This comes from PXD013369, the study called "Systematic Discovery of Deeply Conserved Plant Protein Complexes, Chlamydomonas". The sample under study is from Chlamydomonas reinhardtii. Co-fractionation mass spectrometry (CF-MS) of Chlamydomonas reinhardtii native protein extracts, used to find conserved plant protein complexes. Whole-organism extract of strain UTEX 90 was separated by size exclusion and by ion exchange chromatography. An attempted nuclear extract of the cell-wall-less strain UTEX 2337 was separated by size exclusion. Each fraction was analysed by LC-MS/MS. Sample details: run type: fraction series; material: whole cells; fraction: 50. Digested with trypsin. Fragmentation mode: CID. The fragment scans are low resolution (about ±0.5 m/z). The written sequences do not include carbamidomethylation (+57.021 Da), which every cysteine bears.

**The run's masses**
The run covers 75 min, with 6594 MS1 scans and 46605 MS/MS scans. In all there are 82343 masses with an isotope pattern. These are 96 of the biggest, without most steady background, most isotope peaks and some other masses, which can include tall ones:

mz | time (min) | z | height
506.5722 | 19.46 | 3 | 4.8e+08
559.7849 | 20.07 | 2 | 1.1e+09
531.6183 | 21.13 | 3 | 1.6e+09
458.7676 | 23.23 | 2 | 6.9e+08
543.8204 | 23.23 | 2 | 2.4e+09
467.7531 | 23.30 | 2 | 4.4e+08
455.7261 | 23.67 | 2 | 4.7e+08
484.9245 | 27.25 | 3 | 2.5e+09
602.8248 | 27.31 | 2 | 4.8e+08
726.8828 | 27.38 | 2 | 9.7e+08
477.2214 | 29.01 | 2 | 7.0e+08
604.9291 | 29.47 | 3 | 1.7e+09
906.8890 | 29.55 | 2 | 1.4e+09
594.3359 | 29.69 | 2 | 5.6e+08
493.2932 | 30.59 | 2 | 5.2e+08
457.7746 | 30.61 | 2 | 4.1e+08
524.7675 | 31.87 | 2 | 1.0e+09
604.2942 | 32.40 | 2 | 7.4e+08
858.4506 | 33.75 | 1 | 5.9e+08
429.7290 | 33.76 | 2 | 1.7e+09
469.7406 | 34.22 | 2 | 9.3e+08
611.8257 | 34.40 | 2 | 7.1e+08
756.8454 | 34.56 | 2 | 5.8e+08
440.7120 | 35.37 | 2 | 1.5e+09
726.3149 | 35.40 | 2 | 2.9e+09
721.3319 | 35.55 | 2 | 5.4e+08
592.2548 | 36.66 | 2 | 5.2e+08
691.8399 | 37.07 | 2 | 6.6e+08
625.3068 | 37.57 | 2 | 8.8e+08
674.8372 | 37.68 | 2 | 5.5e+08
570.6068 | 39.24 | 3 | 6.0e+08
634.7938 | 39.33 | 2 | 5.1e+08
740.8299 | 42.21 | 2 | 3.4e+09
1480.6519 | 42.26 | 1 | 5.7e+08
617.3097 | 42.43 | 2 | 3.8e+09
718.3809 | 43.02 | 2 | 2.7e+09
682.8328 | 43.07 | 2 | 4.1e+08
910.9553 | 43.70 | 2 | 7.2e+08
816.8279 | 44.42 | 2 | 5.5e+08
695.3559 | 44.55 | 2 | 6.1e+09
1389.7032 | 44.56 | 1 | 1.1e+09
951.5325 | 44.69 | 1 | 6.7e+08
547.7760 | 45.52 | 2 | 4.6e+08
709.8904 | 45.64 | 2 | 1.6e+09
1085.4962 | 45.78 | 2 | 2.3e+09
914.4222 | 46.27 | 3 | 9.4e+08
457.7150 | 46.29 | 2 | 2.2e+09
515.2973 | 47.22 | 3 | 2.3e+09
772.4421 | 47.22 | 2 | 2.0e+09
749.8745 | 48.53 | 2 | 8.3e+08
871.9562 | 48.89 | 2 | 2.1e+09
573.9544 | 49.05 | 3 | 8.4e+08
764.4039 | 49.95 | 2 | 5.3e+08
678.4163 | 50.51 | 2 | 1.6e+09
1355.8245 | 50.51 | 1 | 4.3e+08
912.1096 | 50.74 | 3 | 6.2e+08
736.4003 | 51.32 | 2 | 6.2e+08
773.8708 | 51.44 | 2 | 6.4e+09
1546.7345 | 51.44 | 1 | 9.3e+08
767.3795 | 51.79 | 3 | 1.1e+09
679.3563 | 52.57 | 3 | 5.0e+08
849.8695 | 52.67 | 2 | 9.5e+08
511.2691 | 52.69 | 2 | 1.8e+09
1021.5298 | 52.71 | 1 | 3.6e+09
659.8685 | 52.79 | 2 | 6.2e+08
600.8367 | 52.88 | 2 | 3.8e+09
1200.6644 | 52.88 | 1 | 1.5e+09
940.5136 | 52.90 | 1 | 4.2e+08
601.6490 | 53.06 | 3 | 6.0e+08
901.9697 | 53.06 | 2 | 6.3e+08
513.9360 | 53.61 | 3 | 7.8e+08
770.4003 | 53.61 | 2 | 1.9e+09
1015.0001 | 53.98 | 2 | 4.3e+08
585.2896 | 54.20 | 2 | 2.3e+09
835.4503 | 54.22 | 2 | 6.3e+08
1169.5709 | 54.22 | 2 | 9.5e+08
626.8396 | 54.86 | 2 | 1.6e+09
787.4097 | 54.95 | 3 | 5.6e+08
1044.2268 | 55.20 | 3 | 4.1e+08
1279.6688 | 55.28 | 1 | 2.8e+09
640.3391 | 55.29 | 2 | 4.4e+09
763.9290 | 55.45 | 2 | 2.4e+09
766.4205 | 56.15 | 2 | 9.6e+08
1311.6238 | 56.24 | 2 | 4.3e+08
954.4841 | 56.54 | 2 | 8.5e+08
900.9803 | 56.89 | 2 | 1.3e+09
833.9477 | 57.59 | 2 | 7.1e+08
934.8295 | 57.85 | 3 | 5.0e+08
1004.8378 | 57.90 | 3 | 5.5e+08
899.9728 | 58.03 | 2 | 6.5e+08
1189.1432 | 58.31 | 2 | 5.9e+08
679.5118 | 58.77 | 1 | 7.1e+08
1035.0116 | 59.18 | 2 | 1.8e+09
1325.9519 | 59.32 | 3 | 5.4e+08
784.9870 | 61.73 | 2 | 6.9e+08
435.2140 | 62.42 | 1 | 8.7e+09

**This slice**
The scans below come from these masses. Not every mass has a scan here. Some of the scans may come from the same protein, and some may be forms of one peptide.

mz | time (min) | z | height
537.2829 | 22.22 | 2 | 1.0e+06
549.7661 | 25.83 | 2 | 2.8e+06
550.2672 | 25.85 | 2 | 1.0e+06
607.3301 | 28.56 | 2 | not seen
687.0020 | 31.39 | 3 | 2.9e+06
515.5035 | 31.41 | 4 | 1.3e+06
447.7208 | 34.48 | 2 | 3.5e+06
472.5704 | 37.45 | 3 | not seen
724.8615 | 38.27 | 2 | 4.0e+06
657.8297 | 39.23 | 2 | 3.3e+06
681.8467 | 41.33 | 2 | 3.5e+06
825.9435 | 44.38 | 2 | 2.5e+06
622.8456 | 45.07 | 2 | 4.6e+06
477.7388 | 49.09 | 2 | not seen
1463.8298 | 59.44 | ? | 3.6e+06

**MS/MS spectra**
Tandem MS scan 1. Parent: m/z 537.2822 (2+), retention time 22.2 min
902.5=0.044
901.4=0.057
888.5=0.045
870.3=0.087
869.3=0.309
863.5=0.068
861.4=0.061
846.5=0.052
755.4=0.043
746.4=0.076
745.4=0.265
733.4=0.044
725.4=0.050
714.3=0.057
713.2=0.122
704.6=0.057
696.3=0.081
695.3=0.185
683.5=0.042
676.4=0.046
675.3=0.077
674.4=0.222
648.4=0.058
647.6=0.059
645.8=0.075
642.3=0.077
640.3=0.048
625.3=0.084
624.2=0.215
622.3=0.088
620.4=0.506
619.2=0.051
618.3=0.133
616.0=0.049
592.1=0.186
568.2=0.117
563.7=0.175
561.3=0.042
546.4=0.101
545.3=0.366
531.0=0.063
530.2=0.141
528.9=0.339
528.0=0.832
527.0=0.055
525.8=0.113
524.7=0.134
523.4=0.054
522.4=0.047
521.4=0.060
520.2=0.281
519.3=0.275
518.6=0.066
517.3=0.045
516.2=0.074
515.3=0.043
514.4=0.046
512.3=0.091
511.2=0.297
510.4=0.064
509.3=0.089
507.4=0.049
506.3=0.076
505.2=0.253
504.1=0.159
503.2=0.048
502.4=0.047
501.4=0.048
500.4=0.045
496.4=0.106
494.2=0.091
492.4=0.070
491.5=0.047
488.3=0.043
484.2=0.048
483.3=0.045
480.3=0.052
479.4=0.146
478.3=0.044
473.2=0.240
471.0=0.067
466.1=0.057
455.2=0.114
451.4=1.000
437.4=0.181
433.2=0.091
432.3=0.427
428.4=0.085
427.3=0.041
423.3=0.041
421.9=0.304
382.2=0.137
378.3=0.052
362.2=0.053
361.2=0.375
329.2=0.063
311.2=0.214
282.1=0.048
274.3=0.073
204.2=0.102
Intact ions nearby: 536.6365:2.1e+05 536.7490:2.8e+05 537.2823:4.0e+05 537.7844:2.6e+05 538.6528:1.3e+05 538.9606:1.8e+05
Top candidate: EAQAELASVR, 0.99
From: NUA/TPR/MLP1-2-like domain-containing protein (CHLRE_11g468356v5, A0A2K3D858)
Annotated peaks: 274.3 (y2), 361.2 (y3), 432.3 (y4), 545.3 (y5), 674.4 (y6), 745.4 (y7), 437.4 (y8(2+)), 329.2 (b3), 642.3 (b6), 713.2 (b7), 311.2 (b3-H2O), 382.2 (b4-H2O), 511.2 (b5-H2O), 624.2 (b6-H2O), 695.3 (b7-H2O), 528.0 (parent-H2O(2+)), 362.2 (y3 isotope), 433.2 (y4 isotope), 512.3 (b5-H2O isotope), 546.4 (y5 isotope), 675.3 (y6 isotope), 714.3 (b7 isotope), 746.4 (y7 isotope)

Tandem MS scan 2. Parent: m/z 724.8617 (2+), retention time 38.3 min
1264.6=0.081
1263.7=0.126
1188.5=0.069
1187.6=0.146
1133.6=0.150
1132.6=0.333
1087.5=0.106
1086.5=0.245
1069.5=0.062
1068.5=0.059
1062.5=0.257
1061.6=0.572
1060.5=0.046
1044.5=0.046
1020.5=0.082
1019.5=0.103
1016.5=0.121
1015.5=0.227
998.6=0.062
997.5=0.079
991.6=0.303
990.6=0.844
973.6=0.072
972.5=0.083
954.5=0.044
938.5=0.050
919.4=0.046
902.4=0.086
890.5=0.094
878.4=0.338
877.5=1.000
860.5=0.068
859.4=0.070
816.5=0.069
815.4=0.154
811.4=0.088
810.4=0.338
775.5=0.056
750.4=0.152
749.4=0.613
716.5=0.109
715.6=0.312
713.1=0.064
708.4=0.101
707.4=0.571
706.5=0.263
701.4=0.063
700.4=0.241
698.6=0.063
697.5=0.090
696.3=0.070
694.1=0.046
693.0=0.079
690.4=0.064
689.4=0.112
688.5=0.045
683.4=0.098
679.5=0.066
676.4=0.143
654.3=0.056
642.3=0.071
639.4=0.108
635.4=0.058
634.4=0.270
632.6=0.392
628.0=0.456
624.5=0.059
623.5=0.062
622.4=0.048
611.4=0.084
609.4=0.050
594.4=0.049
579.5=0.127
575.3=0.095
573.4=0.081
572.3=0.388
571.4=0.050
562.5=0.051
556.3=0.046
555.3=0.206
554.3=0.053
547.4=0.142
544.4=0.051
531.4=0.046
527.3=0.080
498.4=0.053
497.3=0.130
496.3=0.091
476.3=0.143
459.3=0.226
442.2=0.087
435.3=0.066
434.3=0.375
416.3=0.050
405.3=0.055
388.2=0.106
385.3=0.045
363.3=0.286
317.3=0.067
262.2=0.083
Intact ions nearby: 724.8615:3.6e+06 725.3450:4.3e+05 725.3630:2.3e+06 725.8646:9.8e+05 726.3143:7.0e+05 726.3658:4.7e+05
Top candidate: GQMAALQDSLATSR, 0.99
From: NUA/TPR/MLP1-2-like domain-containing protein (CHLRE_11g468356v5, A0A2K3D858)
Annotated peaks: 262.2 (y2), 363.3 (y3), 434.3 (y4), 547.4 (y5), 634.4 (y6), 749.4 (y7), 877.5 (y8), 990.6 (y9), 1061.6 (y10), 531.4 (y10(2+)), 1132.6 (y11), 1263.7 (y12), 632.6 (y12(2+)), 317.3 (b3), 388.2 (b4), 459.3 (b5), 572.3 (b6), 700.4 (b7), 815.4 (b8), 902.4 (b9), 1015.5 (b10), 1086.5 (b11), 1187.6 (b12), 416.3 (y4-H2O), 859.4 (y8-H2O), 972.5 (y9-H2O), 1044.5 (y10-NH3), 442.2 (b5-NH3), 554.3 (b6-H2O), 555.3 (b6-NH3), 683.4 (b7-NH3), 997.5 (b10-H2O), 1068.5 (b11-H2O), 1069.5 (b11-NH3), 544.4 (a6), 715.6 (parent-H2O(2+)), 435.3 (y4 isotope), 556.3 (b6-NH3 isotope), 573.4 (b6 isotope), 635.4 (y6 isotope), 701.4 (b7 isotope), 750.4 (y7 isotope), 816.5 (b8 isotope), 878.4 (y8 isotope), 991.6 (y9 isotope), 1016.5 (b10 isotope), 1062.5 (y10 isotope), 1087.5 (b11 isotope), 1133.6 (y11 isotope), 1188.5 (b12 isotope), 1264.6 (y12 isotope)

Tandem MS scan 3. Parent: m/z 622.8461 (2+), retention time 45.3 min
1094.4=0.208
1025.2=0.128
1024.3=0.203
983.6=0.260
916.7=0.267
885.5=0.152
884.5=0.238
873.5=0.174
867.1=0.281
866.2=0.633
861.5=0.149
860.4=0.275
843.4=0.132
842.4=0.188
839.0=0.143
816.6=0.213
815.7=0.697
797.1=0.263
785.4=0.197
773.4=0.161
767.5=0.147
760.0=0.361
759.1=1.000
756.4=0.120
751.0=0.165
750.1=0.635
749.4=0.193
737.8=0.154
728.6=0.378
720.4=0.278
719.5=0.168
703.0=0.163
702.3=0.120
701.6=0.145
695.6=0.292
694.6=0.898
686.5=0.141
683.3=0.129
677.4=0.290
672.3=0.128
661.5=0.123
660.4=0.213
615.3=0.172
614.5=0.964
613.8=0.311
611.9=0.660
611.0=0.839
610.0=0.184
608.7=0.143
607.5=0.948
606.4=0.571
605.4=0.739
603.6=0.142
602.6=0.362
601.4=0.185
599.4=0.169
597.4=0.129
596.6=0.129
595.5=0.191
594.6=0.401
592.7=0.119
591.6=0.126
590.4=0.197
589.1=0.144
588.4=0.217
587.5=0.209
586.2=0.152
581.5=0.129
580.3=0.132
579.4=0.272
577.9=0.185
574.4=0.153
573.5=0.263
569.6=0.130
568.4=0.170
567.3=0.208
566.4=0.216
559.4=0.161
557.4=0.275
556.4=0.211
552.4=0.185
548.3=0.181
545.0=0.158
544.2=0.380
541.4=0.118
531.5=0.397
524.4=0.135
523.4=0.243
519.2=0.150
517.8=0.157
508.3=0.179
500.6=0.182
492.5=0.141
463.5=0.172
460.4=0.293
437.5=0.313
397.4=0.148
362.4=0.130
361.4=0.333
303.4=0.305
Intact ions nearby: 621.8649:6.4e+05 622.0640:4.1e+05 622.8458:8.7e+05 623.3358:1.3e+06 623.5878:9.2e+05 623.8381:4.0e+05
Top candidate: SAAAEELLVSVR, 0.99
From: NUA/TPR/MLP1-2-like domain-containing protein (CHLRE_11g468356v5, A0A2K3D858)
Annotated peaks: 361.4 (y3), 460.4 (y4), 573.5 (y5), 686.5 (y6), 815.7 (y7), 544.2 (y10(2+)), 559.4 (b6), 672.3 (b7), 785.4 (b8), 884.5 (b9), 541.4 (b6-H2O), 767.5 (b8-H2O), 613.8 (parent-H2O(2+)), 816.6 (y7 isotope), 885.5 (b9 isotope)

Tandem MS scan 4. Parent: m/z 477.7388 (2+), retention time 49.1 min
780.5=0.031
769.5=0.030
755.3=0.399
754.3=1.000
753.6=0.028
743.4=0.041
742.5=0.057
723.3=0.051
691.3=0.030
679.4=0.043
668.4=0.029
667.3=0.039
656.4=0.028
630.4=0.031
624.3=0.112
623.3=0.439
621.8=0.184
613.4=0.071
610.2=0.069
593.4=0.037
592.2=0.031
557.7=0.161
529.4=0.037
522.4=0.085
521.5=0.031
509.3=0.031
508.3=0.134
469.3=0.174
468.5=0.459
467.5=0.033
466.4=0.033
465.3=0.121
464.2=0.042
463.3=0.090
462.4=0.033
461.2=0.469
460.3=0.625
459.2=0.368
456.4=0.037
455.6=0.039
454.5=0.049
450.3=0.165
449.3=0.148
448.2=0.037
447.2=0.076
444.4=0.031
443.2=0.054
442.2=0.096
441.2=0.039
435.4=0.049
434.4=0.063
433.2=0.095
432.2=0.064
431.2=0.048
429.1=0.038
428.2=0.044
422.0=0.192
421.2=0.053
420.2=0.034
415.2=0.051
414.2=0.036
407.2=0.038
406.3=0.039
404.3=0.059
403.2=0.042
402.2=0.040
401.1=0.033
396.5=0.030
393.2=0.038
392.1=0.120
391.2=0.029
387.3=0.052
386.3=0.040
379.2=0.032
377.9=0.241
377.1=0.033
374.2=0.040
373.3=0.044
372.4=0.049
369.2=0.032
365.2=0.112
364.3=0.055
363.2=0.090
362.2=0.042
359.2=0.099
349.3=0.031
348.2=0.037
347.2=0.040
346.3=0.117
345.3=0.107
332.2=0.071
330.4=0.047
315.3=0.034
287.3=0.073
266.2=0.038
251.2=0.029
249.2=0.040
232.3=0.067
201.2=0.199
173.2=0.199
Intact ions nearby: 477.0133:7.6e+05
Top candidate: SLMDYLGR, 0.99
From: NUA/TPR/MLP1-2-like domain-containing protein (CHLRE_11g468356v5, A0A2K3D858)
Annotated peaks: 345.3 (y3), 508.3 (y4), 623.3 (y5), 754.3 (y6), 377.9 (y6(2+)), 201.2 (b2), 332.2 (b3), 447.2 (b4), 610.2 (b5), 723.3 (b6), 780.5 (b7), 592.2 (b5-H2O), 173.2 (a2), 468.5 (parent-H2O(2+)), 509.3 (y4 isotope), 624.3 (y5 isotope), 755.3 (y6 isotope)

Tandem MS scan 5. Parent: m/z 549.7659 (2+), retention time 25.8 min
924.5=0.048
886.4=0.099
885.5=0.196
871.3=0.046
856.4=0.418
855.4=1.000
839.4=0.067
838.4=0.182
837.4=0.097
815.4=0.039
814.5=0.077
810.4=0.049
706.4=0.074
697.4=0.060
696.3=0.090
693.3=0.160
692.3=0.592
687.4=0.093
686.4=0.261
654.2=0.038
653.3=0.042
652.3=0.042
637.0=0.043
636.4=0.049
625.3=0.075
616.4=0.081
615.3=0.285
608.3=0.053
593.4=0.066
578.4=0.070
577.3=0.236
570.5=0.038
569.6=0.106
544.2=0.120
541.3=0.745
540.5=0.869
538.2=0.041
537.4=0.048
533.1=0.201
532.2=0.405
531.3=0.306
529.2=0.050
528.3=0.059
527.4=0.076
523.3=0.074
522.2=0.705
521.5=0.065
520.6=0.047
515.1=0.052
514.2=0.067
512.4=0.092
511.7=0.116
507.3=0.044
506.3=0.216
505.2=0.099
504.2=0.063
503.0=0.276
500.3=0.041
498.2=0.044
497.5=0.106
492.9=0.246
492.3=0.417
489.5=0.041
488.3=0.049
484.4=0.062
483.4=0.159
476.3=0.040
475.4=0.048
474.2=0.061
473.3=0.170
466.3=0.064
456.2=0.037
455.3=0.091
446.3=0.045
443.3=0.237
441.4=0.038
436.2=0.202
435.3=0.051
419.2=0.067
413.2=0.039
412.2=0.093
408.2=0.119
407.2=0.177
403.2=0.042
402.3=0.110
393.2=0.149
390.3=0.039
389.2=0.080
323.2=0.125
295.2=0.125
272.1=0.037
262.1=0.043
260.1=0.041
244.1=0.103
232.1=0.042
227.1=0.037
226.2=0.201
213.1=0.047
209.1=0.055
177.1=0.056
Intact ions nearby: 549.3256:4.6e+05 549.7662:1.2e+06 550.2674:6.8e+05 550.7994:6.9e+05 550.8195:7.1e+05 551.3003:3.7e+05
Top candidate: DKYDALMSR, 0.99
From: NUA/TPR/MLP1-2-like domain-containing protein (CHLRE_11g468356v5, A0A2K3D858)
Annotated peaks: 262.1 (y2), 393.2 (y3), 506.3 (y4), 577.3 (y5), 692.3 (y6), 855.4 (y7), 492.3 (y8(2+)), 244.1 (b2), 407.2 (b3), 522.2 (b4), 706.4 (b6), 837.4 (b7), 924.5 (b8), 488.3 (y4-H2O), 838.4 (y7-NH3), 226.2 (b2-H2O), 389.2 (b3-H2O), 505.2 (b4-NH3), 540.5 (parent-H2O(2+)), 507.3 (y4 isotope), 523.3 (b4 isotope), 578.4 (y5 isotope), 693.3 (y6 isotope), 839.4 (y7-NH3 isotope), 856.4 (y7 isotope)

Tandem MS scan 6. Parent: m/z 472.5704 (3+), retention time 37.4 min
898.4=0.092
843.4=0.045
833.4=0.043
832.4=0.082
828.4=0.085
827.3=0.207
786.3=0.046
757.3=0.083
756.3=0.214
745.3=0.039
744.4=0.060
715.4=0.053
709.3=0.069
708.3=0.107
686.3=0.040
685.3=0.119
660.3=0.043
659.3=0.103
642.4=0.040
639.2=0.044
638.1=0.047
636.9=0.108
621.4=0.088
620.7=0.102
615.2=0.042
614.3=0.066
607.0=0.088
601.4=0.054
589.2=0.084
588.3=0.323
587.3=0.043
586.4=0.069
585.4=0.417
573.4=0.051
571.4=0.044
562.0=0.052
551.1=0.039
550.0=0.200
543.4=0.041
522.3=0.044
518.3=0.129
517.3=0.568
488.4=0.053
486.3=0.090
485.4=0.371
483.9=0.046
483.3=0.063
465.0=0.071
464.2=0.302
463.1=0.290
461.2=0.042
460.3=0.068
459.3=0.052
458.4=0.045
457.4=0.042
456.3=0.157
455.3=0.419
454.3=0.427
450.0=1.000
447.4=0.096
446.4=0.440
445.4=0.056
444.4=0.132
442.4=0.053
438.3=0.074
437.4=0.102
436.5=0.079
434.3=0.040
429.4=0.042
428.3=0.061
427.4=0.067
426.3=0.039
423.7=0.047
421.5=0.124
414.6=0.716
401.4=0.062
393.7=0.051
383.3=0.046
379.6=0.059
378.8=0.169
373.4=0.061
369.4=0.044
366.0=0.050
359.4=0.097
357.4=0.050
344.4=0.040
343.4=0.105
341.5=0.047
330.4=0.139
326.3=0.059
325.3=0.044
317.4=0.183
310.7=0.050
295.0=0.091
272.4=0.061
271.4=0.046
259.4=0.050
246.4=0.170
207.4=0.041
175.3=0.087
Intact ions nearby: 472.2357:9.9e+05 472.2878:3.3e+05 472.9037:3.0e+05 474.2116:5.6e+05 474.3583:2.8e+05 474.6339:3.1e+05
Top candidate: AAAEEAAAAAAAEAAR at M+1, 0.99
From: NUA/TPR/MLP1-2-like domain-containing protein (CHLRE_11g468356v5, A0A2K3D858)
Annotated peaks: 175.3 (y1), 246.4 (y2), 317.4 (y3), 446.4 (y4), 517.3 (y5), 588.3 (y6), 295.0 (y6(2+)), 659.3 (y7), 330.4 (y7(2+)), 636.9 (y14(2+)), 543.4 (b6), 614.3 (b7), 685.3 (b8), 756.3 (b9), 378.8 (b9(2+)), 827.3 (b10), 414.6 (b10(2+)), 898.4 (b11), 450.0 (b11(2+)), 485.4 (b12(2+)), 550.0 (b13(2+)), 585.4 (b14(2+)), 454.3 (b5-H2O), 343.4 (b8(2+) or b4), 447.4 (y4 isotope), 518.3 (y5 isotope), 589.2 (y6 isotope), 660.3 (y7 isotope), 686.3 (b8 isotope), 757.3 (b9 isotope), 828.4 (b10 isotope)

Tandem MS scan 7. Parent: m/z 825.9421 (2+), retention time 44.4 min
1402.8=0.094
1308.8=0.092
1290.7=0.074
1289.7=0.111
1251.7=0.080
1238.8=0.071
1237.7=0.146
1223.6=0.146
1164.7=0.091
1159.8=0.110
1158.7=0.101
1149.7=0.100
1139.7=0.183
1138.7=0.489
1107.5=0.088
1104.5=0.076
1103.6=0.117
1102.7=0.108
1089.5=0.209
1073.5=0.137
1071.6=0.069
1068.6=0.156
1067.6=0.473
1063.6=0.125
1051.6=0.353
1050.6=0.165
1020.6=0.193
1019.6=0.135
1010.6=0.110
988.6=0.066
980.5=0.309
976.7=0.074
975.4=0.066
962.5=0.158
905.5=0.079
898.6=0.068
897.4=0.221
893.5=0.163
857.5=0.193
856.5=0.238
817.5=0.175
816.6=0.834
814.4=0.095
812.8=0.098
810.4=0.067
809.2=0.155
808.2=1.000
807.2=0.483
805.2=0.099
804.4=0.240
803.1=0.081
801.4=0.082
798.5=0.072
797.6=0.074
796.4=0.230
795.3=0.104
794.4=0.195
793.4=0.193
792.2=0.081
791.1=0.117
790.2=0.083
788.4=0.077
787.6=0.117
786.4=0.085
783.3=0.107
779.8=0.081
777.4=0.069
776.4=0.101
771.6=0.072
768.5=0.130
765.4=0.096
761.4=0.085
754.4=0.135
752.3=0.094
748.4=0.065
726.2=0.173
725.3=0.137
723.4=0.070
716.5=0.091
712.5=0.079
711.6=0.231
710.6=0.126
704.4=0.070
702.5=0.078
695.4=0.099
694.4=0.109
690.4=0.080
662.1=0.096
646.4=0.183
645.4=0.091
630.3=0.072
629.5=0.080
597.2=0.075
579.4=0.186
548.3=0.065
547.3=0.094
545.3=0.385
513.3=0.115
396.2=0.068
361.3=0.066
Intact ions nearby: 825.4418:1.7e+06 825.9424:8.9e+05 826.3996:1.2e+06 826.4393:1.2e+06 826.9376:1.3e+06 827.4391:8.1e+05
Top candidate: EAAAAVAGLTAQLEAHK, 0.99
From: NUA/TPR/MLP1-2-like domain-containing protein (CHLRE_11g468356v5, A0A2K3D858)
Annotated peaks: 597.2 (y5), 725.3 (y6), 796.4 (y7), 897.4 (y8), 1010.6 (y9), 1067.6 (y10), 1138.7 (y11), 1237.7 (y12), 1308.8 (y13), 690.4 (y14(2+)), 761.4 (y16(2+)), 513.3 (b6), 754.4 (b9), 579.4 (y5-H2O), 1050.6 (y10-NH3), 396.2 (b5-H2O), 1149.7 (b13-H2O), 816.6 (parent-H2O(2+)), 797.6 (y7 isotope), 1068.6 (y10 isotope), 1139.7 (y11 isotope), 1238.8 (y12 isotope)

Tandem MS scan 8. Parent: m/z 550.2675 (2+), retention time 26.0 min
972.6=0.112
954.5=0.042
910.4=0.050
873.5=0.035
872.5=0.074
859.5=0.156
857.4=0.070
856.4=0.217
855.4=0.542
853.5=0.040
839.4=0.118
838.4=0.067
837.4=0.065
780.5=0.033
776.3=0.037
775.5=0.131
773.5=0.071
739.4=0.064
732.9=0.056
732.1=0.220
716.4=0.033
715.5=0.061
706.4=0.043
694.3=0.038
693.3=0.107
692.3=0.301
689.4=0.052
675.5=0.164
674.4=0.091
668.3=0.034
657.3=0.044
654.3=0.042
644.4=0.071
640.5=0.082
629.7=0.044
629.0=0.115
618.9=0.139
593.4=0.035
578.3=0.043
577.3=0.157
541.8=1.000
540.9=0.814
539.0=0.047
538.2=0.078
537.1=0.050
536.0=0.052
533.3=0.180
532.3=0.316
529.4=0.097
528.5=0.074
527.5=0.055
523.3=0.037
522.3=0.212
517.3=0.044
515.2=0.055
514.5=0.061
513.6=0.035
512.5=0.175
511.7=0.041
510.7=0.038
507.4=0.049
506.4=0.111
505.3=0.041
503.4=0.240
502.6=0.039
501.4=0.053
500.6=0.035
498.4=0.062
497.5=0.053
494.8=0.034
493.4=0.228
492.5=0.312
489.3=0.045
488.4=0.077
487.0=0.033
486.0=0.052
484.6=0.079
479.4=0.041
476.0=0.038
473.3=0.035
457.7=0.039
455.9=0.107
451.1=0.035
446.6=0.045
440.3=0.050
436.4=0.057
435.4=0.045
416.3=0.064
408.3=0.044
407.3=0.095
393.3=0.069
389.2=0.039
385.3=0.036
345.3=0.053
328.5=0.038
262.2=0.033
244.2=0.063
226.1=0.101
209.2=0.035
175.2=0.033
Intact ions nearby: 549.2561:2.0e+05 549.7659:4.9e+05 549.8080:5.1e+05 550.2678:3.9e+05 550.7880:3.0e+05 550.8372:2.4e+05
Top candidate: DKYDALMSR at M+1, 0.99
From: NUA/TPR/MLP1-2-like domain-containing protein (CHLRE_11g468356v5, A0A2K3D858)
Annotated peaks: 175.2 (y1), 262.2 (y2), 393.3 (y3), 506.4 (y4), 577.3 (y5), 692.3 (y6), 855.4 (y7), 492.5 (y8(2+)), 407.3 (b3), 522.3 (b4), 706.4 (b6), 488.4 (y4-H2O), 674.4 (y6-H2O), 838.4 (y7-NH3), 226.1 (b2-H2O), 389.2 (b3-H2O), 689.4 (b6-NH3), 540.9 (parent-H2O(2+)), 507.4 (y4 isotope), 523.3 (b4 isotope), 578.3 (y5 isotope), 693.3 (y6 isotope), 856.4 (y7 isotope)

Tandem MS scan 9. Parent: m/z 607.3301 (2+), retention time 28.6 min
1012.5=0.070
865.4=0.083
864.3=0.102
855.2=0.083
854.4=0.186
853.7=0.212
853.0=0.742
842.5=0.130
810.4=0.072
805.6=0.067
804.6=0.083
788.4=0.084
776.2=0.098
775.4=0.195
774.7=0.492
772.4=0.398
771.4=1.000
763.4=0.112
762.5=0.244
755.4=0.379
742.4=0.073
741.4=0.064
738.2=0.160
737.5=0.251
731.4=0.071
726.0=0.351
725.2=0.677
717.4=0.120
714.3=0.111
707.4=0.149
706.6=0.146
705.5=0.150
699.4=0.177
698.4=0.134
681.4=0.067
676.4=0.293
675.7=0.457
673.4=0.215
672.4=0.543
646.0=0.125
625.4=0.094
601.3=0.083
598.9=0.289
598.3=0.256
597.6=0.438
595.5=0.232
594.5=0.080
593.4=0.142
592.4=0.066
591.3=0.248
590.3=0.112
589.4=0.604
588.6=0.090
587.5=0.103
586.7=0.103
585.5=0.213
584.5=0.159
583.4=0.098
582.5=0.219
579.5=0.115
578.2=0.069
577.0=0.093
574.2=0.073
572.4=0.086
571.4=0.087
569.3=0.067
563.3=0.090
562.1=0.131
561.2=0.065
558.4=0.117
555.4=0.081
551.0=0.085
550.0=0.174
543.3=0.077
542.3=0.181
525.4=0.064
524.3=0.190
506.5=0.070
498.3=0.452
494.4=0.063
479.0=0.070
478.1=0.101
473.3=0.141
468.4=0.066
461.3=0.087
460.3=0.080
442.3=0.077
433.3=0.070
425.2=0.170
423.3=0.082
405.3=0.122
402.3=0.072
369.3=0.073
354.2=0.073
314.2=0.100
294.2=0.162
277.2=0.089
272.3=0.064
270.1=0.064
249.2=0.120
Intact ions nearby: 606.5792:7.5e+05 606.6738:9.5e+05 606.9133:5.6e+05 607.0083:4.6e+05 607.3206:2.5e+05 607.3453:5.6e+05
Top candidate: EELAVAQAQVR, 0.99
From: NUA/TPR/MLP1-2-like domain-containing protein (CHLRE_11g468356v5, A0A2K3D858)
Annotated peaks: 402.3 (y3), 473.3 (y4), 601.3 (y5), 672.4 (y6), 771.4 (y7), 842.5 (y8), 542.3 (b5), 741.4 (b7), 354.2 (b3-H2O), 425.2 (b4-H2O), 524.3 (b5-H2O), 598.3 (parent-H2O(2+)), 525.4 (b5-H2O isotope), 543.3 (b5 isotope), 673.4 (y6 isotope), 772.4 (y7 isotope)

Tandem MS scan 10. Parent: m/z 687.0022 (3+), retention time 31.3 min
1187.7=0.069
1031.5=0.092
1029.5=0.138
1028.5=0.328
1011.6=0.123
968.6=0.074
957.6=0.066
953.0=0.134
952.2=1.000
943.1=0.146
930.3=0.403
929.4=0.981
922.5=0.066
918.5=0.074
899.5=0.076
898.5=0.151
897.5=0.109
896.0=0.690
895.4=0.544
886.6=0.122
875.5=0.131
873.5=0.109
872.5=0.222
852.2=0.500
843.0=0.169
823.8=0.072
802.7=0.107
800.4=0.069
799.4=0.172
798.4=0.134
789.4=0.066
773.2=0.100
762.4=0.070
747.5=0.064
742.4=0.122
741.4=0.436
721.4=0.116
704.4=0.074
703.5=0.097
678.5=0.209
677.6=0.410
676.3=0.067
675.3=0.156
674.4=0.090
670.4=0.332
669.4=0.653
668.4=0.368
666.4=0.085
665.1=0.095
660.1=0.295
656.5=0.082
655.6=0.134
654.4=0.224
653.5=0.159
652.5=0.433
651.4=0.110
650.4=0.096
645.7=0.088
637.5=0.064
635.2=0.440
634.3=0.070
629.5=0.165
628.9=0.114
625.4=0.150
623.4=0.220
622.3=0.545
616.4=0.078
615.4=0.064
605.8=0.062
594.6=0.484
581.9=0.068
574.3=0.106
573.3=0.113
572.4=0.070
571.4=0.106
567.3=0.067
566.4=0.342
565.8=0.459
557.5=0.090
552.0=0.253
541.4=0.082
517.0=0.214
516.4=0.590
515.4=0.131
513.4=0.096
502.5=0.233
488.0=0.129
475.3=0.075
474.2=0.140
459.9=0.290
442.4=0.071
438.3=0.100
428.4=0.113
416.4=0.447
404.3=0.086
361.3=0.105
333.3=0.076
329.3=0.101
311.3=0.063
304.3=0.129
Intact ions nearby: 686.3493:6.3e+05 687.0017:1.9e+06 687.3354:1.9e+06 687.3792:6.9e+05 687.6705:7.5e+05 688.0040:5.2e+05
Top candidate: GVLSGTHHELVGMSSEQYK, 0.99
From: NUA/TPR/MLP1-2-like domain-containing protein (CHLRE_11g468356v5, A0A2K3D858)
Annotated peaks: 438.3 (y3), 654.4 (y5), 741.4 (y6), 872.5 (y7), 929.4 (y8), 1028.5 (y9), 571.4 (y10(2+)), 773.2 (y13(2+)), 852.2 (y15(2+)), 895.4 (y16(2+)), 952.2 (y17(2+)), 652.5 (b7), 789.4 (b8), 918.5 (b9), 459.9 (b9(2+)), 1031.5 (b10), 516.4 (b10(2+)), 565.8 (b11(2+)), 1187.7 (b12), 594.6 (b12(2+)), 660.1 (b13(2+)), 703.5 (b14(2+)), 875.5 (b17(2+)), 634.3 (b7-H2O), 329.3 (a4), 653.5 (b7 isotope), 742.4 (y6 isotope), 873.5 (y7 isotope), 930.3 (y8 isotope), 1029.5 (y9 isotope)

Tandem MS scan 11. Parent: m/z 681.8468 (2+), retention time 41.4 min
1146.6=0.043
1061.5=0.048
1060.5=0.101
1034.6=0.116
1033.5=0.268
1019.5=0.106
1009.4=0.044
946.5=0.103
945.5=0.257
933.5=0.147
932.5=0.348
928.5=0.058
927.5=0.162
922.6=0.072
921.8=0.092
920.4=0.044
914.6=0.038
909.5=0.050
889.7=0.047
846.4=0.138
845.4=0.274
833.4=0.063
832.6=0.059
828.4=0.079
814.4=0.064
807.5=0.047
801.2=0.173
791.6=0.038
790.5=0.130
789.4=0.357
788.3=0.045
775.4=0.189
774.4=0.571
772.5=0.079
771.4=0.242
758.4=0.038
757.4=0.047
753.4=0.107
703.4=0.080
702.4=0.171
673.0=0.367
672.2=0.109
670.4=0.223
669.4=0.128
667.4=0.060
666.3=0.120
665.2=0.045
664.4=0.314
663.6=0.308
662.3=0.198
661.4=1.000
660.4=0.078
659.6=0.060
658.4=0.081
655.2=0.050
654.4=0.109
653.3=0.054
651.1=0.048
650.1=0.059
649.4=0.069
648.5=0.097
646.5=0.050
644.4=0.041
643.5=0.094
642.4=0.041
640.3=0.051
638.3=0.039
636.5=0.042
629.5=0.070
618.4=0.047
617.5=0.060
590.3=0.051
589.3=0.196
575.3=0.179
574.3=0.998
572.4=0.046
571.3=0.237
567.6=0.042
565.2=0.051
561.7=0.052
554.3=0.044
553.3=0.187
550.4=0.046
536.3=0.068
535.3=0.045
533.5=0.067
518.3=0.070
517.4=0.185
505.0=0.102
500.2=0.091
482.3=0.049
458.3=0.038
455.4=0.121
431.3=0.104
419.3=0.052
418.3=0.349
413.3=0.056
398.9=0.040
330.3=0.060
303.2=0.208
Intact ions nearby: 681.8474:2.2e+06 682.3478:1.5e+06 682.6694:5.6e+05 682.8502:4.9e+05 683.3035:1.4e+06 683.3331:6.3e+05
Top candidate: SELTSALSGVDQR, 0.99
From: NUA/TPR/MLP1-2-like domain-containing protein (CHLRE_11g468356v5, A0A2K3D858)
Annotated peaks: 303.2 (y2), 418.3 (y3), 517.4 (y4), 574.3 (y5), 661.4 (y6), 774.4 (y7), 845.4 (y8), 932.5 (y9), 1033.5 (y10), 1146.6 (y11), 330.3 (b3), 431.3 (b4), 518.3 (b5), 589.3 (b6), 702.4 (b7), 789.4 (b8), 945.5 (b10), 1060.5 (b11), 757.4 (y7-NH3), 413.3 (b4-H2O), 571.3 (b6-H2O), 771.4 (b8-H2O), 927.5 (b10-H2O), 500.2 (b5-H2O or y4-NH3), 673.0 (parent-H2O(2+)), 419.3 (y3 isotope), 572.4 (b6-H2O isotope), 575.3 (y5 isotope), 590.3 (b6 isotope), 662.3 (y6 isotope), 703.4 (b7 isotope), 772.5 (b8-H2O isotope), 775.4 (y7 isotope), 790.5 (b8 isotope), 928.5 (b10-H2O isotope), 933.5 (y9 isotope), 946.5 (b10 isotope), 1034.6 (y10 isotope), 1061.5 (b11 isotope)

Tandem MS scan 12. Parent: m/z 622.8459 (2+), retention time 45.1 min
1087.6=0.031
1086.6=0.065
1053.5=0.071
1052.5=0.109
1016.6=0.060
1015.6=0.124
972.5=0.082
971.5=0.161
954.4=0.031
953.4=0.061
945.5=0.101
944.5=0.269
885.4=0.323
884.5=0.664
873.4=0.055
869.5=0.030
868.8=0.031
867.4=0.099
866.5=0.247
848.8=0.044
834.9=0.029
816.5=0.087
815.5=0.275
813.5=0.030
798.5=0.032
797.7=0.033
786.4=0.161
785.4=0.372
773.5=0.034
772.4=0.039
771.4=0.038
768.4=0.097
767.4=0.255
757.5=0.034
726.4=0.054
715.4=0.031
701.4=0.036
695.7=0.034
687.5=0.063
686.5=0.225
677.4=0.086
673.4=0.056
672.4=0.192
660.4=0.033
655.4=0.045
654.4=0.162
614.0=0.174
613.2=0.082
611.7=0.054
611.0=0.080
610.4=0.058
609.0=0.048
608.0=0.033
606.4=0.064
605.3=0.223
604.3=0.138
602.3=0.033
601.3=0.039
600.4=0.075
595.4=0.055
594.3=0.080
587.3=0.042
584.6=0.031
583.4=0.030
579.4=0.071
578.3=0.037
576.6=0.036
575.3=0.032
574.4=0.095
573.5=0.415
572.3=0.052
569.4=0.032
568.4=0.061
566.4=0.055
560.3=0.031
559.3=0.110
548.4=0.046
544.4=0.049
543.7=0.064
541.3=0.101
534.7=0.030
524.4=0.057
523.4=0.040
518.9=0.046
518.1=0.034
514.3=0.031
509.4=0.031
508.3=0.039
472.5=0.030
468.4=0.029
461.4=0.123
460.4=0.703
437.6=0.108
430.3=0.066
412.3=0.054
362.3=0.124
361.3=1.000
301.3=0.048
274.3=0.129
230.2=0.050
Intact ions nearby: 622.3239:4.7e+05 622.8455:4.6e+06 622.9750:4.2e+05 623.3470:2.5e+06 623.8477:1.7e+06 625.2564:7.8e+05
Same precursor as scan 3 and at about the same time. The peaks in common include scan 3's b7, b8, b9, y3, y4, y5, y6 and y7.
Top candidate: SAAAEELLVSVR, 0.99
From: NUA/TPR/MLP1-2-like domain-containing protein (CHLRE_11g468356v5, A0A2K3D858)
Annotated peaks: 274.3 (y2), 361.3 (y3), 460.4 (y4), 573.5 (y5), 686.5 (y6), 815.5 (y7), 944.5 (y8), 1015.6 (y9), 1086.6 (y10), 230.2 (b3), 301.3 (b4), 430.3 (b5), 559.3 (b6), 672.4 (b7), 785.4 (b8), 884.5 (b9), 971.5 (b10), 412.3 (b5-H2O), 541.3 (b6-H2O), 654.4 (b7-H2O), 767.4 (b8-H2O), 866.5 (b9-H2O), 953.4 (b10-H2O), 1052.5 (b11-H2O), 757.5 (a8), 614.0 (parent-H2O(2+)), 362.3 (y3 isotope), 461.4 (y4 isotope), 560.3 (b6 isotope), 574.4 (y5 isotope), 655.4 (b7-H2O isotope), 673.4 (b7 isotope), 687.5 (y6 isotope), 768.4 (b8-H2O isotope), 786.4 (b8 isotope), 816.5 (y7 isotope), 867.4 (b9-H2O isotope), 885.4 (b9 isotope), 945.5 (y8 isotope), 954.4 (b10-H2O isotope), 972.5 (b10 isotope), 1016.6 (y9 isotope), 1053.5 (b11-H2O isotope), 1087.6 (y10 isotope)

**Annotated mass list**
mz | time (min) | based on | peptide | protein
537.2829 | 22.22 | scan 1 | EAQAELASVR | NUA/TPR/MLP1-2-like domain-containing protein (A0A2K3D858)
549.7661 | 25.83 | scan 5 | DKYDALMSR | NUA/TPR/MLP1-2-like domain-containing protein (A0A2K3D858)
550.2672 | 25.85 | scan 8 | DKYDALMSR at M+1 | NUA/TPR/MLP1-2-like domain-containing protein (A0A2K3D858)
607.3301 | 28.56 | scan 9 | EELAVAQAQVR | NUA/TPR/MLP1-2-like domain-containing protein (A0A2K3D858)
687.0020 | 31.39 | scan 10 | GVLSGTHHELVGMSSEQYK | NUA/TPR/MLP1-2-like domain-containing protein (A0A2K3D858)
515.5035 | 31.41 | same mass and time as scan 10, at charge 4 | GVLSGTHHELVGMSSEQYK | NUA/TPR/MLP1-2-like domain-containing protein (A0A2K3D858)
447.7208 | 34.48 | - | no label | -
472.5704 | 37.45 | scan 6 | AAAEEAAAAAAAEAAR at M+1 | NUA/TPR/MLP1-2-like domain-containing protein (A0A2K3D858)
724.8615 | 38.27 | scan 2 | GQMAALQDSLATSR | NUA/TPR/MLP1-2-like domain-containing protein (A0A2K3D858)
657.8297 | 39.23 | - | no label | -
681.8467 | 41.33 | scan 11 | SELTSALSGVDQR | NUA/TPR/MLP1-2-like domain-containing protein (A0A2K3D858)
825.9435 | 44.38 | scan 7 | EAAAAVAGLTAQLEAHK | NUA/TPR/MLP1-2-like domain-containing protein (A0A2K3D858)
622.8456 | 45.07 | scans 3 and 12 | SAAAEELLVSVR | NUA/TPR/MLP1-2-like domain-containing protein (A0A2K3D858)
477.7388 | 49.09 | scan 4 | SLMDYLGR | NUA/TPR/MLP1-2-like domain-containing protein (A0A2K3D858)
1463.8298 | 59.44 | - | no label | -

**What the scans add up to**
- Scans 1, 2, 3, 4, 5, 6, 7, 8, 9, 10, 11 and 12: 10 peptides of NUA/TPR/MLP1-2-like domain-containing protein (CHLRE_11g468356v5, A0A2K3D858). These scans cover residues 1006-1015, 1090-1105, 1178-1190, 1216-1254, 1289-1302, 1360-1376, 1384-1392 and 1596-1606 of its 2692 residues.